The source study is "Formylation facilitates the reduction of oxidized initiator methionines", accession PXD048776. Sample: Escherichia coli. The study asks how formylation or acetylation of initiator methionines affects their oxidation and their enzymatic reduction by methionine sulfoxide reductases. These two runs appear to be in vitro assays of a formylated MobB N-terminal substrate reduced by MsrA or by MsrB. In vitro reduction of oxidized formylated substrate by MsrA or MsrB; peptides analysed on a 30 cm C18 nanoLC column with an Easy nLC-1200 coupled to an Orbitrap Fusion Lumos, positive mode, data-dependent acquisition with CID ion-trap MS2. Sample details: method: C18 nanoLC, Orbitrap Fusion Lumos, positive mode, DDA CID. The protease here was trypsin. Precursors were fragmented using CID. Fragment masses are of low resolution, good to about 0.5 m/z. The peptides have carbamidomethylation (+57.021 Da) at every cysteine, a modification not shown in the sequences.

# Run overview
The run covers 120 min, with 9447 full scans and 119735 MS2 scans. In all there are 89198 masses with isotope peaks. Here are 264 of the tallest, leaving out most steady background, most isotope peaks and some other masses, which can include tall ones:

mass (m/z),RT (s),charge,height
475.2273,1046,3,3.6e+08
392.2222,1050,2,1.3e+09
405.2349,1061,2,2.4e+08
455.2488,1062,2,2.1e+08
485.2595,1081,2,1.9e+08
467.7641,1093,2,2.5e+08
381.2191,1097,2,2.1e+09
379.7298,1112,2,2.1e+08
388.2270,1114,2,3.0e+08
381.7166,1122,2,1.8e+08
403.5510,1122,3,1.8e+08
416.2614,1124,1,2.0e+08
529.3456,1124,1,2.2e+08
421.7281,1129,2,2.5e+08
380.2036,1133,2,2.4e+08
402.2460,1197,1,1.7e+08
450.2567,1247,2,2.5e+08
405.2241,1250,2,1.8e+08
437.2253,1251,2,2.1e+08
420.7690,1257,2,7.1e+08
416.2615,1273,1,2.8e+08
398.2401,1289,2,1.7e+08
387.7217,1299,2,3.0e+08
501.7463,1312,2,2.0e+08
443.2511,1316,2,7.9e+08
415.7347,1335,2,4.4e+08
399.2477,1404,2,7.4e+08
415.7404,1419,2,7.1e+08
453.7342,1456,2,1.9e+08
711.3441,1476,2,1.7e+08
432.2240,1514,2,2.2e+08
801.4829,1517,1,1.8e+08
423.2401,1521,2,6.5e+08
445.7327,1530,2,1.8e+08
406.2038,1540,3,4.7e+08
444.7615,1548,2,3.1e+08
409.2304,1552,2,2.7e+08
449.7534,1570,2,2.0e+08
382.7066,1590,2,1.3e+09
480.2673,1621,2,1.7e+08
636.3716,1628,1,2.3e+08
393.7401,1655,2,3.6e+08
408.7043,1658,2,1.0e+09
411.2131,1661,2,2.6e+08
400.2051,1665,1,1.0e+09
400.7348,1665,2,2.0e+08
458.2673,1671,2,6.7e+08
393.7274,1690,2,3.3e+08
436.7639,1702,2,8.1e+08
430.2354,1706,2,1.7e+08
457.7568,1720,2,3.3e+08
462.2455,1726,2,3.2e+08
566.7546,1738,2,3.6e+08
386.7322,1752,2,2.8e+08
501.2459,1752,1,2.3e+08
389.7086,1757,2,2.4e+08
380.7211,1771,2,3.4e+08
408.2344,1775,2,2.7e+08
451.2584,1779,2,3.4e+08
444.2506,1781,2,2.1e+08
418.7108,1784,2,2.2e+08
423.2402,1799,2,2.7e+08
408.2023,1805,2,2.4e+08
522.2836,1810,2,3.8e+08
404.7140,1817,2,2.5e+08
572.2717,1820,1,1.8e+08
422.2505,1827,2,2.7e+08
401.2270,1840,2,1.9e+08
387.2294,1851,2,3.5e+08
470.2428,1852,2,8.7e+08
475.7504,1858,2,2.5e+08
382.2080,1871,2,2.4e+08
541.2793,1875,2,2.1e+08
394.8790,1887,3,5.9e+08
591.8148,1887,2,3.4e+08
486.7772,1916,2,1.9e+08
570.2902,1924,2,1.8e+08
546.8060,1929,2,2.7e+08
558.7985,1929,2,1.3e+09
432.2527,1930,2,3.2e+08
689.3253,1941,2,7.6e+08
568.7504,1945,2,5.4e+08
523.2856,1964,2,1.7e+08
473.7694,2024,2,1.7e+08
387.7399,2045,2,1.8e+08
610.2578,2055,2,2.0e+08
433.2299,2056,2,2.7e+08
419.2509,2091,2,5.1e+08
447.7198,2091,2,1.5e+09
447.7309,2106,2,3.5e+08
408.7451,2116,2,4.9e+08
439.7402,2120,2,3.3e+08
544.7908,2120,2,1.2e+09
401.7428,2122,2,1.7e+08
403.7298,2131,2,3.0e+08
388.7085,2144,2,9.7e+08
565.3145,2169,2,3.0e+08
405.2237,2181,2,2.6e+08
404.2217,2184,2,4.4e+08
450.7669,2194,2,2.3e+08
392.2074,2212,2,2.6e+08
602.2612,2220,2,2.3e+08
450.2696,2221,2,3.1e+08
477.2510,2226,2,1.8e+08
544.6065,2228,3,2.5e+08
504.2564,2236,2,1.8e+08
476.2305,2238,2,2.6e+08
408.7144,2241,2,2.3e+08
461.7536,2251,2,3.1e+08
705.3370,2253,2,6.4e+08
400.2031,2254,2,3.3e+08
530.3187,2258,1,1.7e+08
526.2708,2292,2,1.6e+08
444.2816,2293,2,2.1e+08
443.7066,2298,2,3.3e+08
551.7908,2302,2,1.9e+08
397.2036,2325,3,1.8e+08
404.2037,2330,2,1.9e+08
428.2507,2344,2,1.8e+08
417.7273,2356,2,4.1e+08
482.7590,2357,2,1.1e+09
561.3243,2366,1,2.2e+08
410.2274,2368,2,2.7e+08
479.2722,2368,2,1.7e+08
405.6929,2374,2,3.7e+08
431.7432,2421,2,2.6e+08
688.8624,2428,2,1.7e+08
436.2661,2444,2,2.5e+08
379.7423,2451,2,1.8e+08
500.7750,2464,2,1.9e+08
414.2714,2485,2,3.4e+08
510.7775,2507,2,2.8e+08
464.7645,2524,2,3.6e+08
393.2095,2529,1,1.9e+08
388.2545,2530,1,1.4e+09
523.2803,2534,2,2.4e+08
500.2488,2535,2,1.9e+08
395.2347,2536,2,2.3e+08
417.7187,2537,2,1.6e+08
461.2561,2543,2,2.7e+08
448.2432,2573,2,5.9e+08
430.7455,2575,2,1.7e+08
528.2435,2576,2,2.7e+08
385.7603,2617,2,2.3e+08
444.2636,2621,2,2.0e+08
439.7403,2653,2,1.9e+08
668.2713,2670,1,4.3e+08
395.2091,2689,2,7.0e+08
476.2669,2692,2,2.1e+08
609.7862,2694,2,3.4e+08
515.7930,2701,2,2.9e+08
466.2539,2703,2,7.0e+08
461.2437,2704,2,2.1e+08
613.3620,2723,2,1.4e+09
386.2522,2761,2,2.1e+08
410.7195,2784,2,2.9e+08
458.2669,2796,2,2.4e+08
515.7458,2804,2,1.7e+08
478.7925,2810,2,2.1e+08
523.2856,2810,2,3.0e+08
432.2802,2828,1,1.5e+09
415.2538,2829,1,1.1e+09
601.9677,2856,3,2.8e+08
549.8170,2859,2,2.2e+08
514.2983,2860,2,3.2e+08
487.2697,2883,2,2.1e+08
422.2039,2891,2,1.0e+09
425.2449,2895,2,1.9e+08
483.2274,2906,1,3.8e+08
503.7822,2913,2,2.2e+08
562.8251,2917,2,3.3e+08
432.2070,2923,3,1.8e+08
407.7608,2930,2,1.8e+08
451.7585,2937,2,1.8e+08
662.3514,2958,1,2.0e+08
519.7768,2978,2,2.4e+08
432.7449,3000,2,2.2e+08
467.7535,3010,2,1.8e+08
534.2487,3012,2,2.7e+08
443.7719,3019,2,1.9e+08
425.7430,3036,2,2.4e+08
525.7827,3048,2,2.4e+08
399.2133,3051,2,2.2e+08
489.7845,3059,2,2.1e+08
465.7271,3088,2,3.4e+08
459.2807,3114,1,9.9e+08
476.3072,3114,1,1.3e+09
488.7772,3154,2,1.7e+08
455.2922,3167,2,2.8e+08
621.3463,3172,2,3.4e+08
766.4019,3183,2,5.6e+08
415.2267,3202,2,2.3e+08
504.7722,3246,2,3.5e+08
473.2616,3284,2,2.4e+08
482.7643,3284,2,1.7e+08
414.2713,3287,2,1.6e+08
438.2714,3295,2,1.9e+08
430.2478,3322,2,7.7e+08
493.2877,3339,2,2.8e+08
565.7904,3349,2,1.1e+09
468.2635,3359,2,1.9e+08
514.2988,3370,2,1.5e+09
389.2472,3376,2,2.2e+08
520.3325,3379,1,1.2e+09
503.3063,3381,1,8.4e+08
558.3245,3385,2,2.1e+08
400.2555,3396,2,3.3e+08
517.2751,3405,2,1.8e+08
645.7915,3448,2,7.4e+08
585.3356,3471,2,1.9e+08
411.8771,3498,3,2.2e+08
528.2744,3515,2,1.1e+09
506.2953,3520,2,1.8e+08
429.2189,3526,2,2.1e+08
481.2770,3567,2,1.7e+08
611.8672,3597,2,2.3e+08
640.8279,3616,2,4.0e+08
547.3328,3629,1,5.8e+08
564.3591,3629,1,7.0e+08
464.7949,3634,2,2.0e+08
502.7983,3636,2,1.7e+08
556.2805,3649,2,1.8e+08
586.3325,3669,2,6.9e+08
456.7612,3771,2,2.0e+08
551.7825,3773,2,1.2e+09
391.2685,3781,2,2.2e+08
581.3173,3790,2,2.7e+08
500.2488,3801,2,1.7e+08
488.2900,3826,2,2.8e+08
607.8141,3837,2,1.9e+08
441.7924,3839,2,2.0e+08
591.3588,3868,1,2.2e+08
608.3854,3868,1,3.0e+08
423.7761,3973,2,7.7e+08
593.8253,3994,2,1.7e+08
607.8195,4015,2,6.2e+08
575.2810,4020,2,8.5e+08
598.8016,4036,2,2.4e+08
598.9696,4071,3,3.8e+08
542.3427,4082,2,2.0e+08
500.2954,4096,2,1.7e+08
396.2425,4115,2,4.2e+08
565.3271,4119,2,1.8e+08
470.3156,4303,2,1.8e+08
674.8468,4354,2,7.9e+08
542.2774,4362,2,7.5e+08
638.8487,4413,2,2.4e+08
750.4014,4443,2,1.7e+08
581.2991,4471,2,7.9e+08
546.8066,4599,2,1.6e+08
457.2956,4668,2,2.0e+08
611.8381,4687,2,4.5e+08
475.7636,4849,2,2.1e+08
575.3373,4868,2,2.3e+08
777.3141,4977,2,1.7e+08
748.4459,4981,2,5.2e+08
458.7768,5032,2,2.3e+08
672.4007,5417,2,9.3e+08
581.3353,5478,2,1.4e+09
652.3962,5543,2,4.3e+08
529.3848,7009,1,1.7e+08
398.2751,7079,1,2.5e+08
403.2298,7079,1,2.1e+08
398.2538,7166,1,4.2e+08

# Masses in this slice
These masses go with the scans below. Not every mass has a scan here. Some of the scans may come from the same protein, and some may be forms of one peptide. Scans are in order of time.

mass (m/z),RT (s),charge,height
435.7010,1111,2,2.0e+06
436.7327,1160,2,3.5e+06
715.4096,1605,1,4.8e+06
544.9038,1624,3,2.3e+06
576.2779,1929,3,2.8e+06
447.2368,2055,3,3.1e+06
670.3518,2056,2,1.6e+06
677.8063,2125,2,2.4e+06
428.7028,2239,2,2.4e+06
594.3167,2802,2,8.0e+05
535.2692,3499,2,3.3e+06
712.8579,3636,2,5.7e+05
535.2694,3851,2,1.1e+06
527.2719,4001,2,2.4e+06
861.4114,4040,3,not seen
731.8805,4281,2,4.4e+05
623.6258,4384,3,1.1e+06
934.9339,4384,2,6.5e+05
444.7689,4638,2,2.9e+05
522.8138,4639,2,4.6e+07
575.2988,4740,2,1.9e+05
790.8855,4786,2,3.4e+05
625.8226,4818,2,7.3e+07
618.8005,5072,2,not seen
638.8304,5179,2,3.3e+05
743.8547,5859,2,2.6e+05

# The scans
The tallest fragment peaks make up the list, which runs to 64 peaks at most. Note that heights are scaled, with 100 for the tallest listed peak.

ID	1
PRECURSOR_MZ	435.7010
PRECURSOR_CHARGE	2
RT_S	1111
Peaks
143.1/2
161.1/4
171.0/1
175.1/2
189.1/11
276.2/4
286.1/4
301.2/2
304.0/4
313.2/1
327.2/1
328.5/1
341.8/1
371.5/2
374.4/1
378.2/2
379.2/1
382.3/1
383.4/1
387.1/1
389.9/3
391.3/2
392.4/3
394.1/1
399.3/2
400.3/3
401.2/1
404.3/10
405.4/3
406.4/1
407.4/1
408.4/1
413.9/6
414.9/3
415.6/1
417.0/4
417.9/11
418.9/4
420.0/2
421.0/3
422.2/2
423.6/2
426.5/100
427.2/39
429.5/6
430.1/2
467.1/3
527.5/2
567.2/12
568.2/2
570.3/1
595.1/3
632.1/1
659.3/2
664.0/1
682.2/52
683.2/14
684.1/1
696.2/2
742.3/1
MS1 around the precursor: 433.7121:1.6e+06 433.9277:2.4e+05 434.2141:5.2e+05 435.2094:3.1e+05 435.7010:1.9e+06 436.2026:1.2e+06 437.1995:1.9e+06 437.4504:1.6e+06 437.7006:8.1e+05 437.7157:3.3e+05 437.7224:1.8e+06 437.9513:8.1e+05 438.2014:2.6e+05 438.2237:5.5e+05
Assignment: STDYQTR (almost certain)
Marked peaks: y1 175.1; y3 404.3; y4 567.2; y5 682.2; b2 189.1; b3 304.0; b4 467.1; b5 595.1; b6 696.2; b3-H2O 286.1; a2 161.1; p-H2O(2+) 426.5; y3 iso1 405.4; y4 iso1 568.2; y5 iso1 683.2

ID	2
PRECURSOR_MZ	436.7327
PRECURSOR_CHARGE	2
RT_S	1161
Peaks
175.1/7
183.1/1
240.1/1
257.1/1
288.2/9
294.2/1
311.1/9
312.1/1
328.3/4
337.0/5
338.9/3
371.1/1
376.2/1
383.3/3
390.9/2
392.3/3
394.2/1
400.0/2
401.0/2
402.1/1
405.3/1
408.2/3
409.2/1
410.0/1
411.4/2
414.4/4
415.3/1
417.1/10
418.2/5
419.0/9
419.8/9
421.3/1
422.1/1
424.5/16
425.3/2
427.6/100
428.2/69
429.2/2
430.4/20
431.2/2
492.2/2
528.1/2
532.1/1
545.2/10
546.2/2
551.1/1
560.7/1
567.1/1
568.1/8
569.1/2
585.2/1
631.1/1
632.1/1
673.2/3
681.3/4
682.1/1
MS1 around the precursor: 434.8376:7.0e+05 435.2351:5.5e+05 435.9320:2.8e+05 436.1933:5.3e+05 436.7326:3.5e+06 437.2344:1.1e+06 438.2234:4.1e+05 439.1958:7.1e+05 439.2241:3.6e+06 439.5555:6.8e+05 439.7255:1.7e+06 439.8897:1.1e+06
Assignment: QAQQELR (almost certain)
Marked peaks: y1 175.1; y2 288.2; y3 417.1; y4 545.2; y5 673.2; b3-NH3 311.1; b5-NH3 568.1; b6-NH3 681.3; p-H2O(2+) 427.6; y4 iso1 546.2; b5-NH3 iso1 569.1; b6-NH3 iso1 682.1

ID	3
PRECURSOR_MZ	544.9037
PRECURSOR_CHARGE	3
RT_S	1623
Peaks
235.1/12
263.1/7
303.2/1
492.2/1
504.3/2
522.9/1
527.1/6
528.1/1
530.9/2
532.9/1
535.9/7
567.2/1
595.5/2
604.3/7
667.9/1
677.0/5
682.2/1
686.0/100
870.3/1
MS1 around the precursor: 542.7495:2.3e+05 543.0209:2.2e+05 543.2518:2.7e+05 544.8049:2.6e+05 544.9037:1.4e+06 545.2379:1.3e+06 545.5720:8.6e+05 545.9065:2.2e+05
Assignment: M(+31.99)VYEAHSTDYQTR (highly likely)
Marked peaks: y10(2+) 604.3; y11(2+) 686.0; b2 263.1; y9-H2O(2+) 530.9; y11-H2O(2+) 677.0; a2 235.1; a4 527.1

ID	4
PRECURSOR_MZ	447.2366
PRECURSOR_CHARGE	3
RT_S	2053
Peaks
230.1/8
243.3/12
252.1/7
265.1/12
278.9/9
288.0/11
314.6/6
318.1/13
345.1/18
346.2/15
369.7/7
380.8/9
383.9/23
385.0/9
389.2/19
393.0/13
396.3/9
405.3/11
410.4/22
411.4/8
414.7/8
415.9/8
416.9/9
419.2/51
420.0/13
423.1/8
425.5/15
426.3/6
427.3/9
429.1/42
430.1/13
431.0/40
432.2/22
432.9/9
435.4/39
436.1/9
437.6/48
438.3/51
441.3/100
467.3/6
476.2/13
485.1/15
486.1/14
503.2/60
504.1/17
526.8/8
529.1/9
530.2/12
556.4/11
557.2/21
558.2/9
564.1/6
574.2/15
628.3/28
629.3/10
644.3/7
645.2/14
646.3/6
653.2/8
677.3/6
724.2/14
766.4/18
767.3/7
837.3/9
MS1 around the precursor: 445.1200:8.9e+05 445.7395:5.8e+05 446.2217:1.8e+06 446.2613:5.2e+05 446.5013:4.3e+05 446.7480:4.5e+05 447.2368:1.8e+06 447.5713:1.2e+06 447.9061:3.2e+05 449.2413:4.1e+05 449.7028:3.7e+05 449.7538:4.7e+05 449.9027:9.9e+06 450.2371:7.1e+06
Assignment: ITHVEDAANTLR (almost certain)
Marked peaks: y2 288.0; y3 389.2; y4 503.2; y4(2+) 252.1; y5 574.2; y6 645.2; y7(2+) 380.8; b7 766.4; b7(2+) 383.9; b8 837.3; b8(2+) 419.2; b9(2+) 476.2; b10(2+) 526.8; y5-NH3 557.2; b6-H2O 677.3; b9-H2O(2+) 467.3; p-H2O(3+) 441.3; y4 iso1 504.1; y5-NH3 iso1 558.2; y6 iso1 646.3; b7 iso1 767.3

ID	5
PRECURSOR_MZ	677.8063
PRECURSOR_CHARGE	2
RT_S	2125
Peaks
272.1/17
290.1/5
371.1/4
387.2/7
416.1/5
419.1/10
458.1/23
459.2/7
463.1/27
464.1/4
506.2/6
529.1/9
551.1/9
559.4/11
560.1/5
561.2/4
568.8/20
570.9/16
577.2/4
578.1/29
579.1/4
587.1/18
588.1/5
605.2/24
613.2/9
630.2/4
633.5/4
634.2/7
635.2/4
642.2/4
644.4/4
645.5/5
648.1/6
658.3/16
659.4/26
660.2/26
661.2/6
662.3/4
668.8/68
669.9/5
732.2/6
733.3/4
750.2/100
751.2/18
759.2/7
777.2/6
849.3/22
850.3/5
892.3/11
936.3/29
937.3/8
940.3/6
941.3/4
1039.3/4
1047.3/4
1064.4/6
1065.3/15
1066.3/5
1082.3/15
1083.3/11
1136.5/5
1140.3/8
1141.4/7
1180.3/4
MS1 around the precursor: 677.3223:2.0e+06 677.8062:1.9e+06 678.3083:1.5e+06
Assignment: FAAESVATDCQR (almost certain)
Marked peaks: y3 463.1; y4 578.1; y6 750.2; y7 849.3; y8 936.3; y9 1065.3; y10 1136.5; y10(2+) 568.8; b3 290.1; b4 419.1; b5 506.2; b6 605.2; b8 777.2; b9 892.3; b11 1180.3; y6-H2O 732.2; y9-H2O 1047.3; b3-H2O 272.1; b6-H2O 587.1; b7-H2O 658.3; b8-H2O 759.2; a6 577.2; p-H2O(2+) 668.8; y3 iso1 464.1; y4 iso1 579.1; b6-H2O iso1 588.1; y6 iso1 751.2; y7 iso1 850.3; y8 iso1 937.3; y9 iso1 1066.3

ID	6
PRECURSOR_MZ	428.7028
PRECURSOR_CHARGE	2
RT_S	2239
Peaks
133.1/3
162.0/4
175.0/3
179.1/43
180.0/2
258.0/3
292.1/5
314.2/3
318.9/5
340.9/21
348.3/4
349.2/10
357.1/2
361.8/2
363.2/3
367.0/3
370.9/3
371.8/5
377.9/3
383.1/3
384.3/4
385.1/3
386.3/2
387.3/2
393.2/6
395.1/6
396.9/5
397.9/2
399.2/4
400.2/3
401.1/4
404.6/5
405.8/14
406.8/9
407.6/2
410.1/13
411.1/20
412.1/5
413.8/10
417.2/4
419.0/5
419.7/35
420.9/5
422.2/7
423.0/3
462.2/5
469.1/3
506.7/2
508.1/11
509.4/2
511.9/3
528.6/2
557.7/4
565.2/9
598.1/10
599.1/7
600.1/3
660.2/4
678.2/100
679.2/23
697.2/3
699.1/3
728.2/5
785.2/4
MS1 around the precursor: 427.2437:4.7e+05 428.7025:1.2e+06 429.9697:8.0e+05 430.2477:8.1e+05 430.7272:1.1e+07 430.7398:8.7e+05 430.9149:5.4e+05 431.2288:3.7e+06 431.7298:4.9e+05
Assignment: AGEHIGIC (almost certain)
Marked peaks: y1 179.1; y2 292.1; y3 349.2; y4 462.2; y6 728.2; y7 785.2; b3 258.0; b4 395.1; b5 508.1; b6 565.2; b7 678.2; b7-H2O 660.2; p-H2O(2+) 419.7; b7 iso1 679.2

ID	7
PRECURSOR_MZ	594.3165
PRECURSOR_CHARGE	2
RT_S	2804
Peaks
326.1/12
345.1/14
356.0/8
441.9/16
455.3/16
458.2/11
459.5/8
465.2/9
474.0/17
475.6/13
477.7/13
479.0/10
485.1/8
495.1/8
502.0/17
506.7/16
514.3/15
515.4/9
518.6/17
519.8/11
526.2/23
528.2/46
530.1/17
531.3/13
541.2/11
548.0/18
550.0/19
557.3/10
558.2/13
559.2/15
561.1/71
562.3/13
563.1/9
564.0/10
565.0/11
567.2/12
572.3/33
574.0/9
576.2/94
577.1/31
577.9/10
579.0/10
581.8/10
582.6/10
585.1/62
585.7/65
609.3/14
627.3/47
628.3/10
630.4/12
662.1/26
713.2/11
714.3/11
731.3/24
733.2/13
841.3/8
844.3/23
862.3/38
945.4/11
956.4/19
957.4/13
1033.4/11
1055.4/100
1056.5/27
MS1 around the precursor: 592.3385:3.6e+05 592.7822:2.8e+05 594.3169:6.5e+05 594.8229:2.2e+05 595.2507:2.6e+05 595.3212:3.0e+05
Assignment: VLIEATSNQVN (almost certain)
Marked peaks: y4 474.0; y5 561.1; y6 662.1; y7 733.2; y8 862.3; b3 326.1; b4 455.3; b5 526.2; b6 627.3; b9 956.4; b10 1055.4; b6-H2O 609.3; p-H2O(2+) 585.7; y5 iso1 562.3; b6 iso1 628.3; b9 iso1 957.4; b10 iso1 1056.5

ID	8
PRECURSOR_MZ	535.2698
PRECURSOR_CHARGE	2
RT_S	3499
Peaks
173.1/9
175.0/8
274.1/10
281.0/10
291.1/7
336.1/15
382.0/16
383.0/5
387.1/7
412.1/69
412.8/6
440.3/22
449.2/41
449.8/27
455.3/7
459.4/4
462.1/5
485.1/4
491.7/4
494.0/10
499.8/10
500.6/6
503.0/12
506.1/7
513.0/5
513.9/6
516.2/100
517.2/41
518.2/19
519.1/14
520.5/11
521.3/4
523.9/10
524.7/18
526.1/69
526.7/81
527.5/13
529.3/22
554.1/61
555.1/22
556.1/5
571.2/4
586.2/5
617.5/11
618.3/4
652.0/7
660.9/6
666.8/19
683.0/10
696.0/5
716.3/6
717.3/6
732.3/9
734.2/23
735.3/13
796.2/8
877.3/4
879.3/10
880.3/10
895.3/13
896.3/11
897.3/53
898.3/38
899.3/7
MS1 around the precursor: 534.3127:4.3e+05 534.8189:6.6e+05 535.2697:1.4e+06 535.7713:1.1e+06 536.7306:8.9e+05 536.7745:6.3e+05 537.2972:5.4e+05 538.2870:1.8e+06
Assignment: TAYW(+31.99)ELVR (highly likely)
Marked peaks: y1 175.0; y2 274.1; y3 387.1; y4 516.2; y5 734.2; y6 897.3; y6(2+) 449.2; b2 173.1; b3 336.1; b4 554.1; b6 796.2; b7 895.3; y5-H2O 716.3; y5-NH3 717.3; y6-H2O 879.3; b7-H2O 877.3; p-H2O(2+) 526.1; y4 iso1 517.2; b4 iso1 555.1; y5 iso1 735.3; y6 iso1 898.3

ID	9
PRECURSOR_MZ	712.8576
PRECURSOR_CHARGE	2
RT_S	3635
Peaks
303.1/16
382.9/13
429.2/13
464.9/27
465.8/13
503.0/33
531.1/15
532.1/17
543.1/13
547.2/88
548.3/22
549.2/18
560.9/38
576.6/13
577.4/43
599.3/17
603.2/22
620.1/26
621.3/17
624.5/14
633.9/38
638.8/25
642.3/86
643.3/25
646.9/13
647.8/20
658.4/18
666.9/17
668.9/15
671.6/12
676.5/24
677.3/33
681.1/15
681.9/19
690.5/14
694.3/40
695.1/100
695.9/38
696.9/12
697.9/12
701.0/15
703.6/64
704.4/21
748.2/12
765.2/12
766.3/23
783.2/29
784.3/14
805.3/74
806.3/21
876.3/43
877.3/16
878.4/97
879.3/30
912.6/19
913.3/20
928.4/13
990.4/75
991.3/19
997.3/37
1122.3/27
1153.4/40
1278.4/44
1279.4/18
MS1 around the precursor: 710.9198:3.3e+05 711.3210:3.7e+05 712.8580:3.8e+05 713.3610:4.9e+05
Assignment: ASIYNAM(+31.99)PLEGVK (highly likely)
Marked peaks: y3 303.1; y6 642.3; y7 805.3; y8 876.3; y9 990.4; y10 1153.4; y10(2+) 577.4; y11(2+) 633.9; y12(2+) 677.3; b6 620.1; b7 783.2; b10 1122.3; b12 1278.4; b5-H2O 531.1; b5-NH3 532.1; b6-NH3 603.2; b7-H2O 765.2; b7-NH3 766.3; p-H2O(2+) 703.6; y6 iso1 643.3; b7 iso1 784.3; y7 iso1 806.3; y8 iso1 877.3; y9 iso1 991.3; b12 iso1 1279.4

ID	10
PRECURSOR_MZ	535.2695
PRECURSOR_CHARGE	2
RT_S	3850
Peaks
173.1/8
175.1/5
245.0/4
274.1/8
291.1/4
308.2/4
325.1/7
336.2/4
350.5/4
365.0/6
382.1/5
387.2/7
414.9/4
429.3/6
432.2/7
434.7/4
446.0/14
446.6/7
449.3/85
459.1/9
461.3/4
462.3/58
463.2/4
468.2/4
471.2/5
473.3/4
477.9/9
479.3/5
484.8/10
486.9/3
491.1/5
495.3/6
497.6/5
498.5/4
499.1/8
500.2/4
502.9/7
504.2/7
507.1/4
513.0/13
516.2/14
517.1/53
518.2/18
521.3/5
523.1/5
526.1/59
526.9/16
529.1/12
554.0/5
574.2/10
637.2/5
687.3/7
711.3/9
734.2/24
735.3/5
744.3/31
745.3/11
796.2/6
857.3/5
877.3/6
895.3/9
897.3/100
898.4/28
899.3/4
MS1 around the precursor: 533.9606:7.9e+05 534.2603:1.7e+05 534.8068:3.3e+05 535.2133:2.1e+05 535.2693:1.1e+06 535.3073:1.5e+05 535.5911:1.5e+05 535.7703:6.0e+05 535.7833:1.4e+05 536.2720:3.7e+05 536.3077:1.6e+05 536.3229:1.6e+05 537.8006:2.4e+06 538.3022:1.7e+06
The same precursor as scan 8, but 6 min later. Recurring here: that scan's b7, y1, y2, y3, y4, y5, y6 and y6(2+).
Assignment: TAYW(+31.99)ELVR (highly likely)
Marked peaks: y1 175.1; y2 274.1; y3 387.2; y4 516.2; y5 734.2; y6 897.3; y6(2+) 449.3; y7(2+) 484.8; b2 173.1; b6 796.2; b7 895.3; b7-H2O 877.3; a3 308.2; p-H2O(2+) 526.1; y5 iso1 735.3; y6 iso1 898.4

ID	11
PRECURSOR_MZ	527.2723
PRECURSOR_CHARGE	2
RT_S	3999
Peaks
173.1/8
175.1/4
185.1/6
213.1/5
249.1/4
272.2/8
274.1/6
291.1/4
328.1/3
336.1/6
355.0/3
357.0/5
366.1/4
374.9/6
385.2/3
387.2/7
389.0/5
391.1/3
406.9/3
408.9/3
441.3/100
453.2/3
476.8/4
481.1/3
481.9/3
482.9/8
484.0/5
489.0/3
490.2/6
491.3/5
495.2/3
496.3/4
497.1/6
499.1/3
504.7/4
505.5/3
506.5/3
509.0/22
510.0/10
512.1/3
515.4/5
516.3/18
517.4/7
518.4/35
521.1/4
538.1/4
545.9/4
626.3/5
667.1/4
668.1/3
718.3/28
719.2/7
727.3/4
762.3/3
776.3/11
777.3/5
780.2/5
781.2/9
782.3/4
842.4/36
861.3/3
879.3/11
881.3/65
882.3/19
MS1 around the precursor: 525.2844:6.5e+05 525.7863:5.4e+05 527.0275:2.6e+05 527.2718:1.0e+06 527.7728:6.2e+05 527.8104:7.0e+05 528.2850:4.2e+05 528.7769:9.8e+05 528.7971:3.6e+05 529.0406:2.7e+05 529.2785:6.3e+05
Against scan 10, this peptide measures about 15.99 Da lighter. Shared peaks include scan 10's b2, y1, y2, y3 and y4. Shifted by that mass, divided by the ion's charge: that scan's b6 to 780.2, b7 to 879.3, y5 to 718.3, y6 to 881.3, y6(2+) to 441.3.
Assignment: TAYW(+15.99)ELVR (highly likely)
Marked peaks: y1 175.1; y2 274.1; y3 387.2; y4 516.3; y5 718.3; y6 881.3; y6(2+) 441.3; b2 173.1; b3 336.1; b4 538.1; b5 667.1; b6 780.2; b7 879.3; b6-H2O 762.3; b7-H2O 861.3; p-H2O(2+) 518.4; y4 iso1 517.4; y5 iso1 719.2; y6 iso1 882.3

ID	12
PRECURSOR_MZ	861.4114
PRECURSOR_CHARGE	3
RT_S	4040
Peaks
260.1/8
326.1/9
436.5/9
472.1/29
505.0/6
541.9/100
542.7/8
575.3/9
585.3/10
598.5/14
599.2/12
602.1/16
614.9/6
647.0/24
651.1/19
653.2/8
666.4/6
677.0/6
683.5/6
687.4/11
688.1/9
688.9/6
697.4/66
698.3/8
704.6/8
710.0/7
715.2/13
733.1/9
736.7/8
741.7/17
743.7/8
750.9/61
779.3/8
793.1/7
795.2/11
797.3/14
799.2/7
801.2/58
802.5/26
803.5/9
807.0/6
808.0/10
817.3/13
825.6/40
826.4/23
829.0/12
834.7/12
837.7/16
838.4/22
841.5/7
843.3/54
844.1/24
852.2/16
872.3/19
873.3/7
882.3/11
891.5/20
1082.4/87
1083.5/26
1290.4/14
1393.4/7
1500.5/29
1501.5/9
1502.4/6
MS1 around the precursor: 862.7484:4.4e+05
Assignment: IH(+15.99)LDASM(+15.99)SCAGDPIPLAPETVAER (less likely)
Marked peaks: y5 575.3; y7 801.2; y8 872.3; y8(2+) 436.5; y10 1082.4; y10(2+) 541.9; y12(2+) 647.0; y13(2+) 704.6; y14(2+) 733.1; b6 653.2; b12 1290.4; b14 1500.5; b14(2+) 750.9; b15(2+) 799.2; b17(2+) 891.5; b14-H2O(2+) 741.7; b17-H2O(2+) 882.3; y8 iso1 873.3; y10 iso1 1083.5; b14 iso1 1501.5

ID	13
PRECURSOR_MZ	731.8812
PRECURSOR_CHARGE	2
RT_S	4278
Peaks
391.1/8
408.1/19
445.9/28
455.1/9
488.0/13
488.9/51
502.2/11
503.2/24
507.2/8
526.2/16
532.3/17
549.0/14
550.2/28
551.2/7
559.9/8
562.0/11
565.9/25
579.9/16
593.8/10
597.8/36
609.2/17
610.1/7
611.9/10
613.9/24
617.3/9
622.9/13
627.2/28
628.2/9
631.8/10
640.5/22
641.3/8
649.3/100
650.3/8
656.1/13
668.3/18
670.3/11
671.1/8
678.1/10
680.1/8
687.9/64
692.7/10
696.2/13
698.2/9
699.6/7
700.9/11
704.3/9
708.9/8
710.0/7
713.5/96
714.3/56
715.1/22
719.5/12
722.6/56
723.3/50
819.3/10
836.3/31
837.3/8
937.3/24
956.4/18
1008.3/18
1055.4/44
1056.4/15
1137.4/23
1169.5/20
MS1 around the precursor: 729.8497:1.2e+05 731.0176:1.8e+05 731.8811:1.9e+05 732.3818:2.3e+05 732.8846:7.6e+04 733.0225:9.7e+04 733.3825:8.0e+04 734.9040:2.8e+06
Against scan 7, this peptide measures about 275.13 Da heavier. The peaks in common include scan 7's b4, b5, b6, b9 and b10. Moved by the same mass: that scan's y5 to 836.3 (y7 here), y6 to 937.3 (y8 here), y7 to 1008.3 (y9 here), y8 to 1137.4 (y10 here).
Assignment: VLIEATSNQVNQF (almost certain)
Marked peaks: y3 408.1; y4 507.2; y7 836.3; y8 937.3; y9 1008.3; y10 1137.4; b4 455.1; b5 526.2; b6 627.2; b9 956.4; b10 1055.4; b11 1169.5; y3-NH3 391.1; b6-H2O 609.2; b7-H2O 696.2; p-H2O(2+) 722.6; b6-H2O iso1 610.1; b6 iso1 628.2; y7 iso1 837.3; b10 iso1 1056.4

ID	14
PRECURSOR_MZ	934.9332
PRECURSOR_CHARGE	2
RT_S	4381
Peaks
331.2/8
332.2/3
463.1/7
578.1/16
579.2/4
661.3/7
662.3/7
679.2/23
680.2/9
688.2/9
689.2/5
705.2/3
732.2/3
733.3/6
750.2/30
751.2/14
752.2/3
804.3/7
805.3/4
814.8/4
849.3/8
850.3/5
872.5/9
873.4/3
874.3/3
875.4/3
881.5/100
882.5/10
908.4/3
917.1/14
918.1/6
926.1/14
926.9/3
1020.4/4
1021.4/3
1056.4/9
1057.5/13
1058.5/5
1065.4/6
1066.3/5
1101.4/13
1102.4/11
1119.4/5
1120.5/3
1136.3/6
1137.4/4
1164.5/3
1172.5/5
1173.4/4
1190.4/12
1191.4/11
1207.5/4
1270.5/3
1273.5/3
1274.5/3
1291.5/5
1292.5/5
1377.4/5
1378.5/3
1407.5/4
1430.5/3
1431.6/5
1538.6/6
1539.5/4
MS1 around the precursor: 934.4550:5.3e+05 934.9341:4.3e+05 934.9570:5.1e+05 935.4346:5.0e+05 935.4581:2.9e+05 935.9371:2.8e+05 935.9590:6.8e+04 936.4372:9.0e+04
Compared with scan 5, this peptide measures about 514.25 Da heavier. Shared peaks include scan 5's y3, y4, y6, y7 and y9. Shifted by that mass: that scan's b3 to 804.3 (b8 here), b5 to 1020.4 (b10 here), b8 to 1291.5 (b13 here).
Assignment: AAVLCFAAESVATDCQR (almost certain)
Marked peaks: y3 463.1; y4 578.1; y5 679.2; y6 750.2; y7 849.3; y9 1065.4; y11 1207.5; b7 733.3; b8 804.3; b10 1020.4; b13 1291.5; y5-H2O 661.3; y6-H2O 732.2; b11-H2O 1101.4; b12-H2O 1172.5; b13-H2O 1273.5; a7 705.2; a15 1538.6; b12 or y11-NH3 1190.4; p-H2O(2+) 926.1; y4 iso1 579.2; y5 iso1 680.2; y6 iso1 751.2; b8 iso1 805.3; y7 iso1 850.3; b10 iso1 1021.4; y9 iso1 1066.3; b11-H2O iso1 1102.4; b12-H2O iso1 1173.4; b13 iso1 1292.5

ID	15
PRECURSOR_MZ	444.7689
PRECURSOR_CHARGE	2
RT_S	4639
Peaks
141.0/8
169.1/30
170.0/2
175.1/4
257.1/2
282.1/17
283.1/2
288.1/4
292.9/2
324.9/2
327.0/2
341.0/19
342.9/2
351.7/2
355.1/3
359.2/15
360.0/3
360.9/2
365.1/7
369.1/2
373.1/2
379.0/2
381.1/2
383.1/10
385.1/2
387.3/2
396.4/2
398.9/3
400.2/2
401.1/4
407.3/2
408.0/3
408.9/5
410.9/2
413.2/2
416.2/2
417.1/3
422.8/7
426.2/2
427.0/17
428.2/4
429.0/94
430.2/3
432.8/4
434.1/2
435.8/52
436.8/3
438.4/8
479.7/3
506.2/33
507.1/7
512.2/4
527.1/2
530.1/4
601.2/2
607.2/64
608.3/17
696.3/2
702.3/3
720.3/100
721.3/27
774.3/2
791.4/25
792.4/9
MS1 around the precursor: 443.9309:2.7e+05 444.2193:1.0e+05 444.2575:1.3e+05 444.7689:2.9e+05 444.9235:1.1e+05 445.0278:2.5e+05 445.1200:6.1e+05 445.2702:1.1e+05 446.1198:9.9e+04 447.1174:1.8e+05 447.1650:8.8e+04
Assignment: PALTFALR (almost certain)
Marked peaks: y1 175.1; y2 288.1; y3 359.2; y4 506.2; y5 607.2; y6 720.3; y7 791.4; b2 169.1; b3 282.1; b4 383.1; b5 530.1; b6 601.2; y6-H2O 702.3; b4-H2O 365.1; b5-H2O 512.2; a2 141.0; a4 355.1; p-H2O(2+) 435.8; y3 iso1 360.0; y4 iso1 507.1; y5 iso1 608.3; y6 iso1 721.3; y7 iso1 792.4

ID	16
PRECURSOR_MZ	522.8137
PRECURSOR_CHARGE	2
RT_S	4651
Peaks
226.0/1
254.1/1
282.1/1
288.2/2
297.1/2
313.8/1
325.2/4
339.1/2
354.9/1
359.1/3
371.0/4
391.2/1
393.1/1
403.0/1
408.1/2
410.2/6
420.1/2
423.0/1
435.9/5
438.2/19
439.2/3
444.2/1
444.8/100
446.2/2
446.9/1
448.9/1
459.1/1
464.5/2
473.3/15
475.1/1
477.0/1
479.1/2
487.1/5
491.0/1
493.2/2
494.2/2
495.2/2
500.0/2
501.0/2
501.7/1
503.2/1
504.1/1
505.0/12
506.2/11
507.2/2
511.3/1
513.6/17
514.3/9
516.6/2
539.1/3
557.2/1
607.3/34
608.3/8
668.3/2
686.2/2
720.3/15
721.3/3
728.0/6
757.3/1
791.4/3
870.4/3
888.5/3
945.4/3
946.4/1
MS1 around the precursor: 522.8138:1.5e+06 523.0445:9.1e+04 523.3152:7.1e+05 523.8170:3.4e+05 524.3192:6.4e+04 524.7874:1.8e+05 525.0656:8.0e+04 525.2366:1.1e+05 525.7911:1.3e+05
Compared with scan 15, this peptide measures about 156.09 Da heavier. The two peak together, so the shorter may have broken off the longer in the ion source. Shared peaks include that scan's y3, y4, y5, y6 and y7. Moved by the same mass: that scan's b2 to 325.2 (b4 here), b3 to 438.2 (b5 here), b4 to 539.1 (b6 here), b5 to 686.2 (b7 here).
Assignment: VGPALTFALR (almost certain)
Marked peaks: y3 359.1; y4 506.2; y5 607.3; y6 720.3; y7 791.4; y8 888.5; y8(2+) 444.8; y9 945.4; y9(2+) 473.3; b4 325.2; b5 438.2; b6 539.1; b7 686.2; a4 297.1; a5 410.2; p-H2O(2+) 513.6; b5 iso1 439.2; y4 iso1 507.2; y5 iso1 608.3; y6 iso1 721.3; y9 iso1 946.4

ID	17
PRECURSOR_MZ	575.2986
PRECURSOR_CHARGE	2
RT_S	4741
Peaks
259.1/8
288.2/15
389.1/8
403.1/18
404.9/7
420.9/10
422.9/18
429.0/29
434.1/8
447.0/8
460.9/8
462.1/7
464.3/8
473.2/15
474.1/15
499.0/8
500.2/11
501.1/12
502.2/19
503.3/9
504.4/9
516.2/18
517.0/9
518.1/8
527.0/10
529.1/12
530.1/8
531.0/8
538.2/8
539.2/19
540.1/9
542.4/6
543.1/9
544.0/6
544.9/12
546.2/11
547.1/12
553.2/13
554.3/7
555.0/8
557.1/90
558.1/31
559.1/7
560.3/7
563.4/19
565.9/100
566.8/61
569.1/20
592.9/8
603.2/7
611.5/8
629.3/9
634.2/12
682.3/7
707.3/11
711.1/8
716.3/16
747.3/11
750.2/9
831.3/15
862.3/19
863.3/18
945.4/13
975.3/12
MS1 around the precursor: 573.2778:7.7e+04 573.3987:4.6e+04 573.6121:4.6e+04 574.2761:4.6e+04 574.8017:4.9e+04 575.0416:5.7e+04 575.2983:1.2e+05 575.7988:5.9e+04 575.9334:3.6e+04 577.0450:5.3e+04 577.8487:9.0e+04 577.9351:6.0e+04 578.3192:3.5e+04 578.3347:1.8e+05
Assignment: GFNDSLLDIR (almost certain)
Marked peaks: y2 288.2; y3 403.1; y4 516.2; y5 629.3; y6 716.3; y7 831.3; y8 945.4; y8(2+) 473.2; b4 434.1; b6 634.2; b7 747.3; b8 862.3; b9 975.3; p-H2O(2+) 565.9

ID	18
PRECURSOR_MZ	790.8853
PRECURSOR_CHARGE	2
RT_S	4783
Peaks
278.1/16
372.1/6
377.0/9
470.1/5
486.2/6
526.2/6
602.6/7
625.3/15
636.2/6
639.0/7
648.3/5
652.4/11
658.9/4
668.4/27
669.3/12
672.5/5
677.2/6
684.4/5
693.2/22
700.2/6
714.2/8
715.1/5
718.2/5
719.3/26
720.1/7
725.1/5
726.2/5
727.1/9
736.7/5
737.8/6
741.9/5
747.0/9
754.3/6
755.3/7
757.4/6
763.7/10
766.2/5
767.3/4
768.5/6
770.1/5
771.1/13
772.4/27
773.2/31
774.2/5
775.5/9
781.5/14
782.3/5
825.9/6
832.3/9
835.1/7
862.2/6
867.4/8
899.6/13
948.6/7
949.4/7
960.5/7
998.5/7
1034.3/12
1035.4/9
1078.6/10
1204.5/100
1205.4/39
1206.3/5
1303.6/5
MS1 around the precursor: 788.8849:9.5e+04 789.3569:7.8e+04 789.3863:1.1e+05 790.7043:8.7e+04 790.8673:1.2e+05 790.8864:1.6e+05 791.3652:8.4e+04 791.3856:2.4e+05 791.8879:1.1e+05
Assignment: M(+31.99)NVPFQLADSALDK (highly likely)
Marked peaks: y6 648.3; y7 719.3; y8 832.3; y9 960.5; y11 1204.5; y12 1303.6; y12(2+) 652.4; b2 278.1; b3 377.0; b7 862.2; p-H2O(2+) 781.5; y7 iso1 720.1; y11 iso1 1205.4

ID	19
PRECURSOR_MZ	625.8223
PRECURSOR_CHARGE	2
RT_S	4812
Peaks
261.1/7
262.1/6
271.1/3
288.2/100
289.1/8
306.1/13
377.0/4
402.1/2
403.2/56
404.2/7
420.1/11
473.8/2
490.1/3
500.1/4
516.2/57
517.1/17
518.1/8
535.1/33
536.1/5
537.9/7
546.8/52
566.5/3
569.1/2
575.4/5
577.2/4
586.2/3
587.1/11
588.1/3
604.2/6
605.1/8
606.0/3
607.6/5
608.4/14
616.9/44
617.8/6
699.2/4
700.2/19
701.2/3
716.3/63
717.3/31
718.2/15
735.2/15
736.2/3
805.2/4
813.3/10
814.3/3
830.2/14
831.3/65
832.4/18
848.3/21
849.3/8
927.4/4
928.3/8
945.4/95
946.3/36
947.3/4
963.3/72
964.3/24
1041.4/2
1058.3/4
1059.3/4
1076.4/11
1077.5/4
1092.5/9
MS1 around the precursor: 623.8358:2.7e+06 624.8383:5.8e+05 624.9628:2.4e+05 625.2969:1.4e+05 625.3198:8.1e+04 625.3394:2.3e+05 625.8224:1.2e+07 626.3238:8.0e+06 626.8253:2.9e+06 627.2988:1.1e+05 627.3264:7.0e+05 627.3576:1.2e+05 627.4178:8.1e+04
Relative to scan 17, the neutral mass is about 101.05 Da heavier. The peaks in common include that scan's y2, y3, y4, y6, y7 and y8. Moved by the same mass: that scan's b4 to 535.1 (b5 here), b6 to 735.2 (b7 here), b7 to 848.3 (b8 here), b8 to 963.3 (b9 here), b9 to 1076.4 (b10 here).
Assignment: TGFNDSLLDIR (almost certain)
Marked peaks: y2 288.2; y3 403.2; y4 516.2; y6 716.3; y7 831.3; y8 945.4; y9 1092.5; y9(2+) 546.8; y10(2+) 575.4; b3 306.1; b4 420.1; b5 535.1; b7 735.2; b8 848.3; b9 963.3; b10 1076.4; y2-NH3 271.1; y7-H2O 813.3; y8-H2O 927.4; y8-NH3 928.3; b4-H2O 402.1; b6-H2O 604.2; b6-NH3 605.1; b8-H2O 830.2; b10-H2O 1058.3; p-H2O(2+) 616.9; y3 iso1 404.2; b5 iso1 536.1; b6-NH3 iso1 606.0; y6 iso1 717.3; b7 iso1 736.2; y7 iso1 832.4; b8 iso1 849.3; y8 iso1 946.3; b9 iso1 964.3; b10 iso1 1077.5

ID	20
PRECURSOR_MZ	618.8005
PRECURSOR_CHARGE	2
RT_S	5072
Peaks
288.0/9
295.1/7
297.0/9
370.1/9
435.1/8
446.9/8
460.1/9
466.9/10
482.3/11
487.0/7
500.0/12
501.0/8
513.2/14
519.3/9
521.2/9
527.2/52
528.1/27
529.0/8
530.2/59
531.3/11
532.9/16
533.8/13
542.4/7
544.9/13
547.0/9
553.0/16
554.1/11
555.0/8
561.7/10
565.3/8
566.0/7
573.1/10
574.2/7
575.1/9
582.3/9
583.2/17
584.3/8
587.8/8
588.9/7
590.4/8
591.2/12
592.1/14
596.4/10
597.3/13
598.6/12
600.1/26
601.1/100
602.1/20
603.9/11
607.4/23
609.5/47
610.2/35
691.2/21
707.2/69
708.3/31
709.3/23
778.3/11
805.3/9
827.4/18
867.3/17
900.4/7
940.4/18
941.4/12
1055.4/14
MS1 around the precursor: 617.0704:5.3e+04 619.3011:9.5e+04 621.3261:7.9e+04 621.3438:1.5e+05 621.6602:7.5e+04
Assignment: ANIACPSILDY (almost certain)
Marked peaks: y2 297.0; y6 707.2; y7 867.3; b4 370.1; b5 530.2; b8 827.4; b9 940.4; b10 1055.4; p-H2O(2+) 609.5; b5 iso1 531.3; y6 iso1 708.3; b9 iso1 941.4

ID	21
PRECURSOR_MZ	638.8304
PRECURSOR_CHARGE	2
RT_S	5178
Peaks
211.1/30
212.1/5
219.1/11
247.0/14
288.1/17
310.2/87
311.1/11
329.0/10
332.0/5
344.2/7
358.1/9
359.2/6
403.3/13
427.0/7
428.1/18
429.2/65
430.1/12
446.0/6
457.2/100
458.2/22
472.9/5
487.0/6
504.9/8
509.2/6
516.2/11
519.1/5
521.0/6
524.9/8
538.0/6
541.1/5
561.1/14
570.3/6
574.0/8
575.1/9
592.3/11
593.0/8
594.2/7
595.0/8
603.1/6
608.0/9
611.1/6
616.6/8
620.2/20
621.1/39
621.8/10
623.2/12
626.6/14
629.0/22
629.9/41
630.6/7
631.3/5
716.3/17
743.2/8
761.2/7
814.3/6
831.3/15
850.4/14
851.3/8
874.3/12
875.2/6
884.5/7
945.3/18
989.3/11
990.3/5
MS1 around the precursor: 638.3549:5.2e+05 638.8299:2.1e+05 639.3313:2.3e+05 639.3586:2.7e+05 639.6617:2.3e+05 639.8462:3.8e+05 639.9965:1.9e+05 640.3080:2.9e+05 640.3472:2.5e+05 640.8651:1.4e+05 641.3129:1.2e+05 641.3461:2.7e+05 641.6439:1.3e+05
Relative to scan 19, the neutral mass is about 26.02 Da heavier. Recurring here: that scan's y2, y4, y6, y7, y8 and y10(2+). Moved by the same mass: that scan's b3 to 332.0, b4 to 446.0, b5 to 561.1, b7 to 761.2, b8 to 874.3.
Assignment: (+26.02)-TGFNDSLLDIR (highly likely)
Marked peaks: y2 288.1; y4 516.2; y6 716.3; y7 831.3; y8 945.3; y10(2+) 575.1; b3 332.0; b4 446.0; b5 561.1; b7 761.2; b8 874.3; b9 989.3; y7-NH3 814.3; b4-H2O 428.1; b4-NH3 429.2; b7-H2O 743.2; p-H2O(2+) 629.9; b4-NH3 iso1 430.1; b8 iso1 875.2; b9 iso1 990.3

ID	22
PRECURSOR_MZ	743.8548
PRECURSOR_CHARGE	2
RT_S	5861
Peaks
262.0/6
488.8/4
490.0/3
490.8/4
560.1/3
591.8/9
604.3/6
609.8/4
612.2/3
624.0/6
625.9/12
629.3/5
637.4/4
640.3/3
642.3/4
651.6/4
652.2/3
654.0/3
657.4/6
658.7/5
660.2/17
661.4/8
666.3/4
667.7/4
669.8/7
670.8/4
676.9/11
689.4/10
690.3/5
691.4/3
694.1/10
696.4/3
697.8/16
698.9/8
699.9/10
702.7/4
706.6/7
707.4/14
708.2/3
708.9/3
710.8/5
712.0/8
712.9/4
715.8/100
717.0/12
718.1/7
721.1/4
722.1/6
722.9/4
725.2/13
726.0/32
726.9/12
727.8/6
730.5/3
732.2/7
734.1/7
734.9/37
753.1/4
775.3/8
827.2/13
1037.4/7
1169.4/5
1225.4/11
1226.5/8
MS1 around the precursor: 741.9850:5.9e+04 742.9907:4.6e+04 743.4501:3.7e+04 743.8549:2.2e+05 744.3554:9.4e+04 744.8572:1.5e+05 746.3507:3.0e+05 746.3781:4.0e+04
Assignment: none found

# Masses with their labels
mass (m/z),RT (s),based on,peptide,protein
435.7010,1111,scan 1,STDYQTR,gatZ
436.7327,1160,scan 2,QAQQELR,serC
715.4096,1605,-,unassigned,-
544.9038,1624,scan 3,M(+31.99)VYEAHSTDYQTR,gatZ
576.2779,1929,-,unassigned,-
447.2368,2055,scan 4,ITHVEDAANTLR,gatZ
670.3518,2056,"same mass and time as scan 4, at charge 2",ITHVEDAANTLR,gatZ
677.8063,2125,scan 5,FAAESVATDCQR,gatZ
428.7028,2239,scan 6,AGEHIGIC,gatZ
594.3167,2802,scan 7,VLIEATSNQVN,gatZ
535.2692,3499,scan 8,TAYW(+31.99)ELVR,gatZ
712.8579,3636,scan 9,ASIYNAM(+31.99)PLEGVK,serC
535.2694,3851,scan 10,TAYW(+31.99)ELVR,gatZ
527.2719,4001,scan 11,TAYW(+15.99)ELVR,gatZ
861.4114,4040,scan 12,IH(+15.99)LDASM(+15.99)SCAGDPIPLAPETVAER (only a guess),"gatZ, if the peptide is right"
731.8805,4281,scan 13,VLIEATSNQVNQF,gatZ
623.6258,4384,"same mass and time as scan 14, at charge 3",AAVLCFAAESVATDCQR,gatZ
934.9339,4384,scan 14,AAVLCFAAESVATDCQR,gatZ
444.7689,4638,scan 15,PALTFALR,gatZ (or a close relative)
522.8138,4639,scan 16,VGPALTFALR,gatZ (or a close relative)
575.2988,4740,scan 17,GFNDSLLDIR,gatZ
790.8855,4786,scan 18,M(+31.99)NVPFQLADSALDK,serC
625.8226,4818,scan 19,TGFNDSLLDIR,gatZ
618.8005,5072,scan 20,ANIACPSILDY,serC
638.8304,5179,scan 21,(+26.02)-TGFNDSLLDIR,gatZ
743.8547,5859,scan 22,unassigned,-

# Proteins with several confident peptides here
- Scans 1, 3, 4, 5, 6, 7, 8, 10, 11, 13, 14, 15, 16, 17, 19 and 21: 13 peptides of D-tagatose-1,6-bisphosphate aldolase subunit GatZ (gatZ, P0C8J8). These scans cover residues 10-17, 41-53, 145-161, 187-198, 252-272, 280-289 and 332-342 of its 420 residues. 2 of the peptides could also come from a close relative. Scan 12 may belong here too.
- Scans 2, 9, 18 and 20: 4 peptides of Phosphoserine aminotransferase (serC, P23721). These scans cover residues 21-27, 218-228, 298-311 and 336-348 of its 362 residues.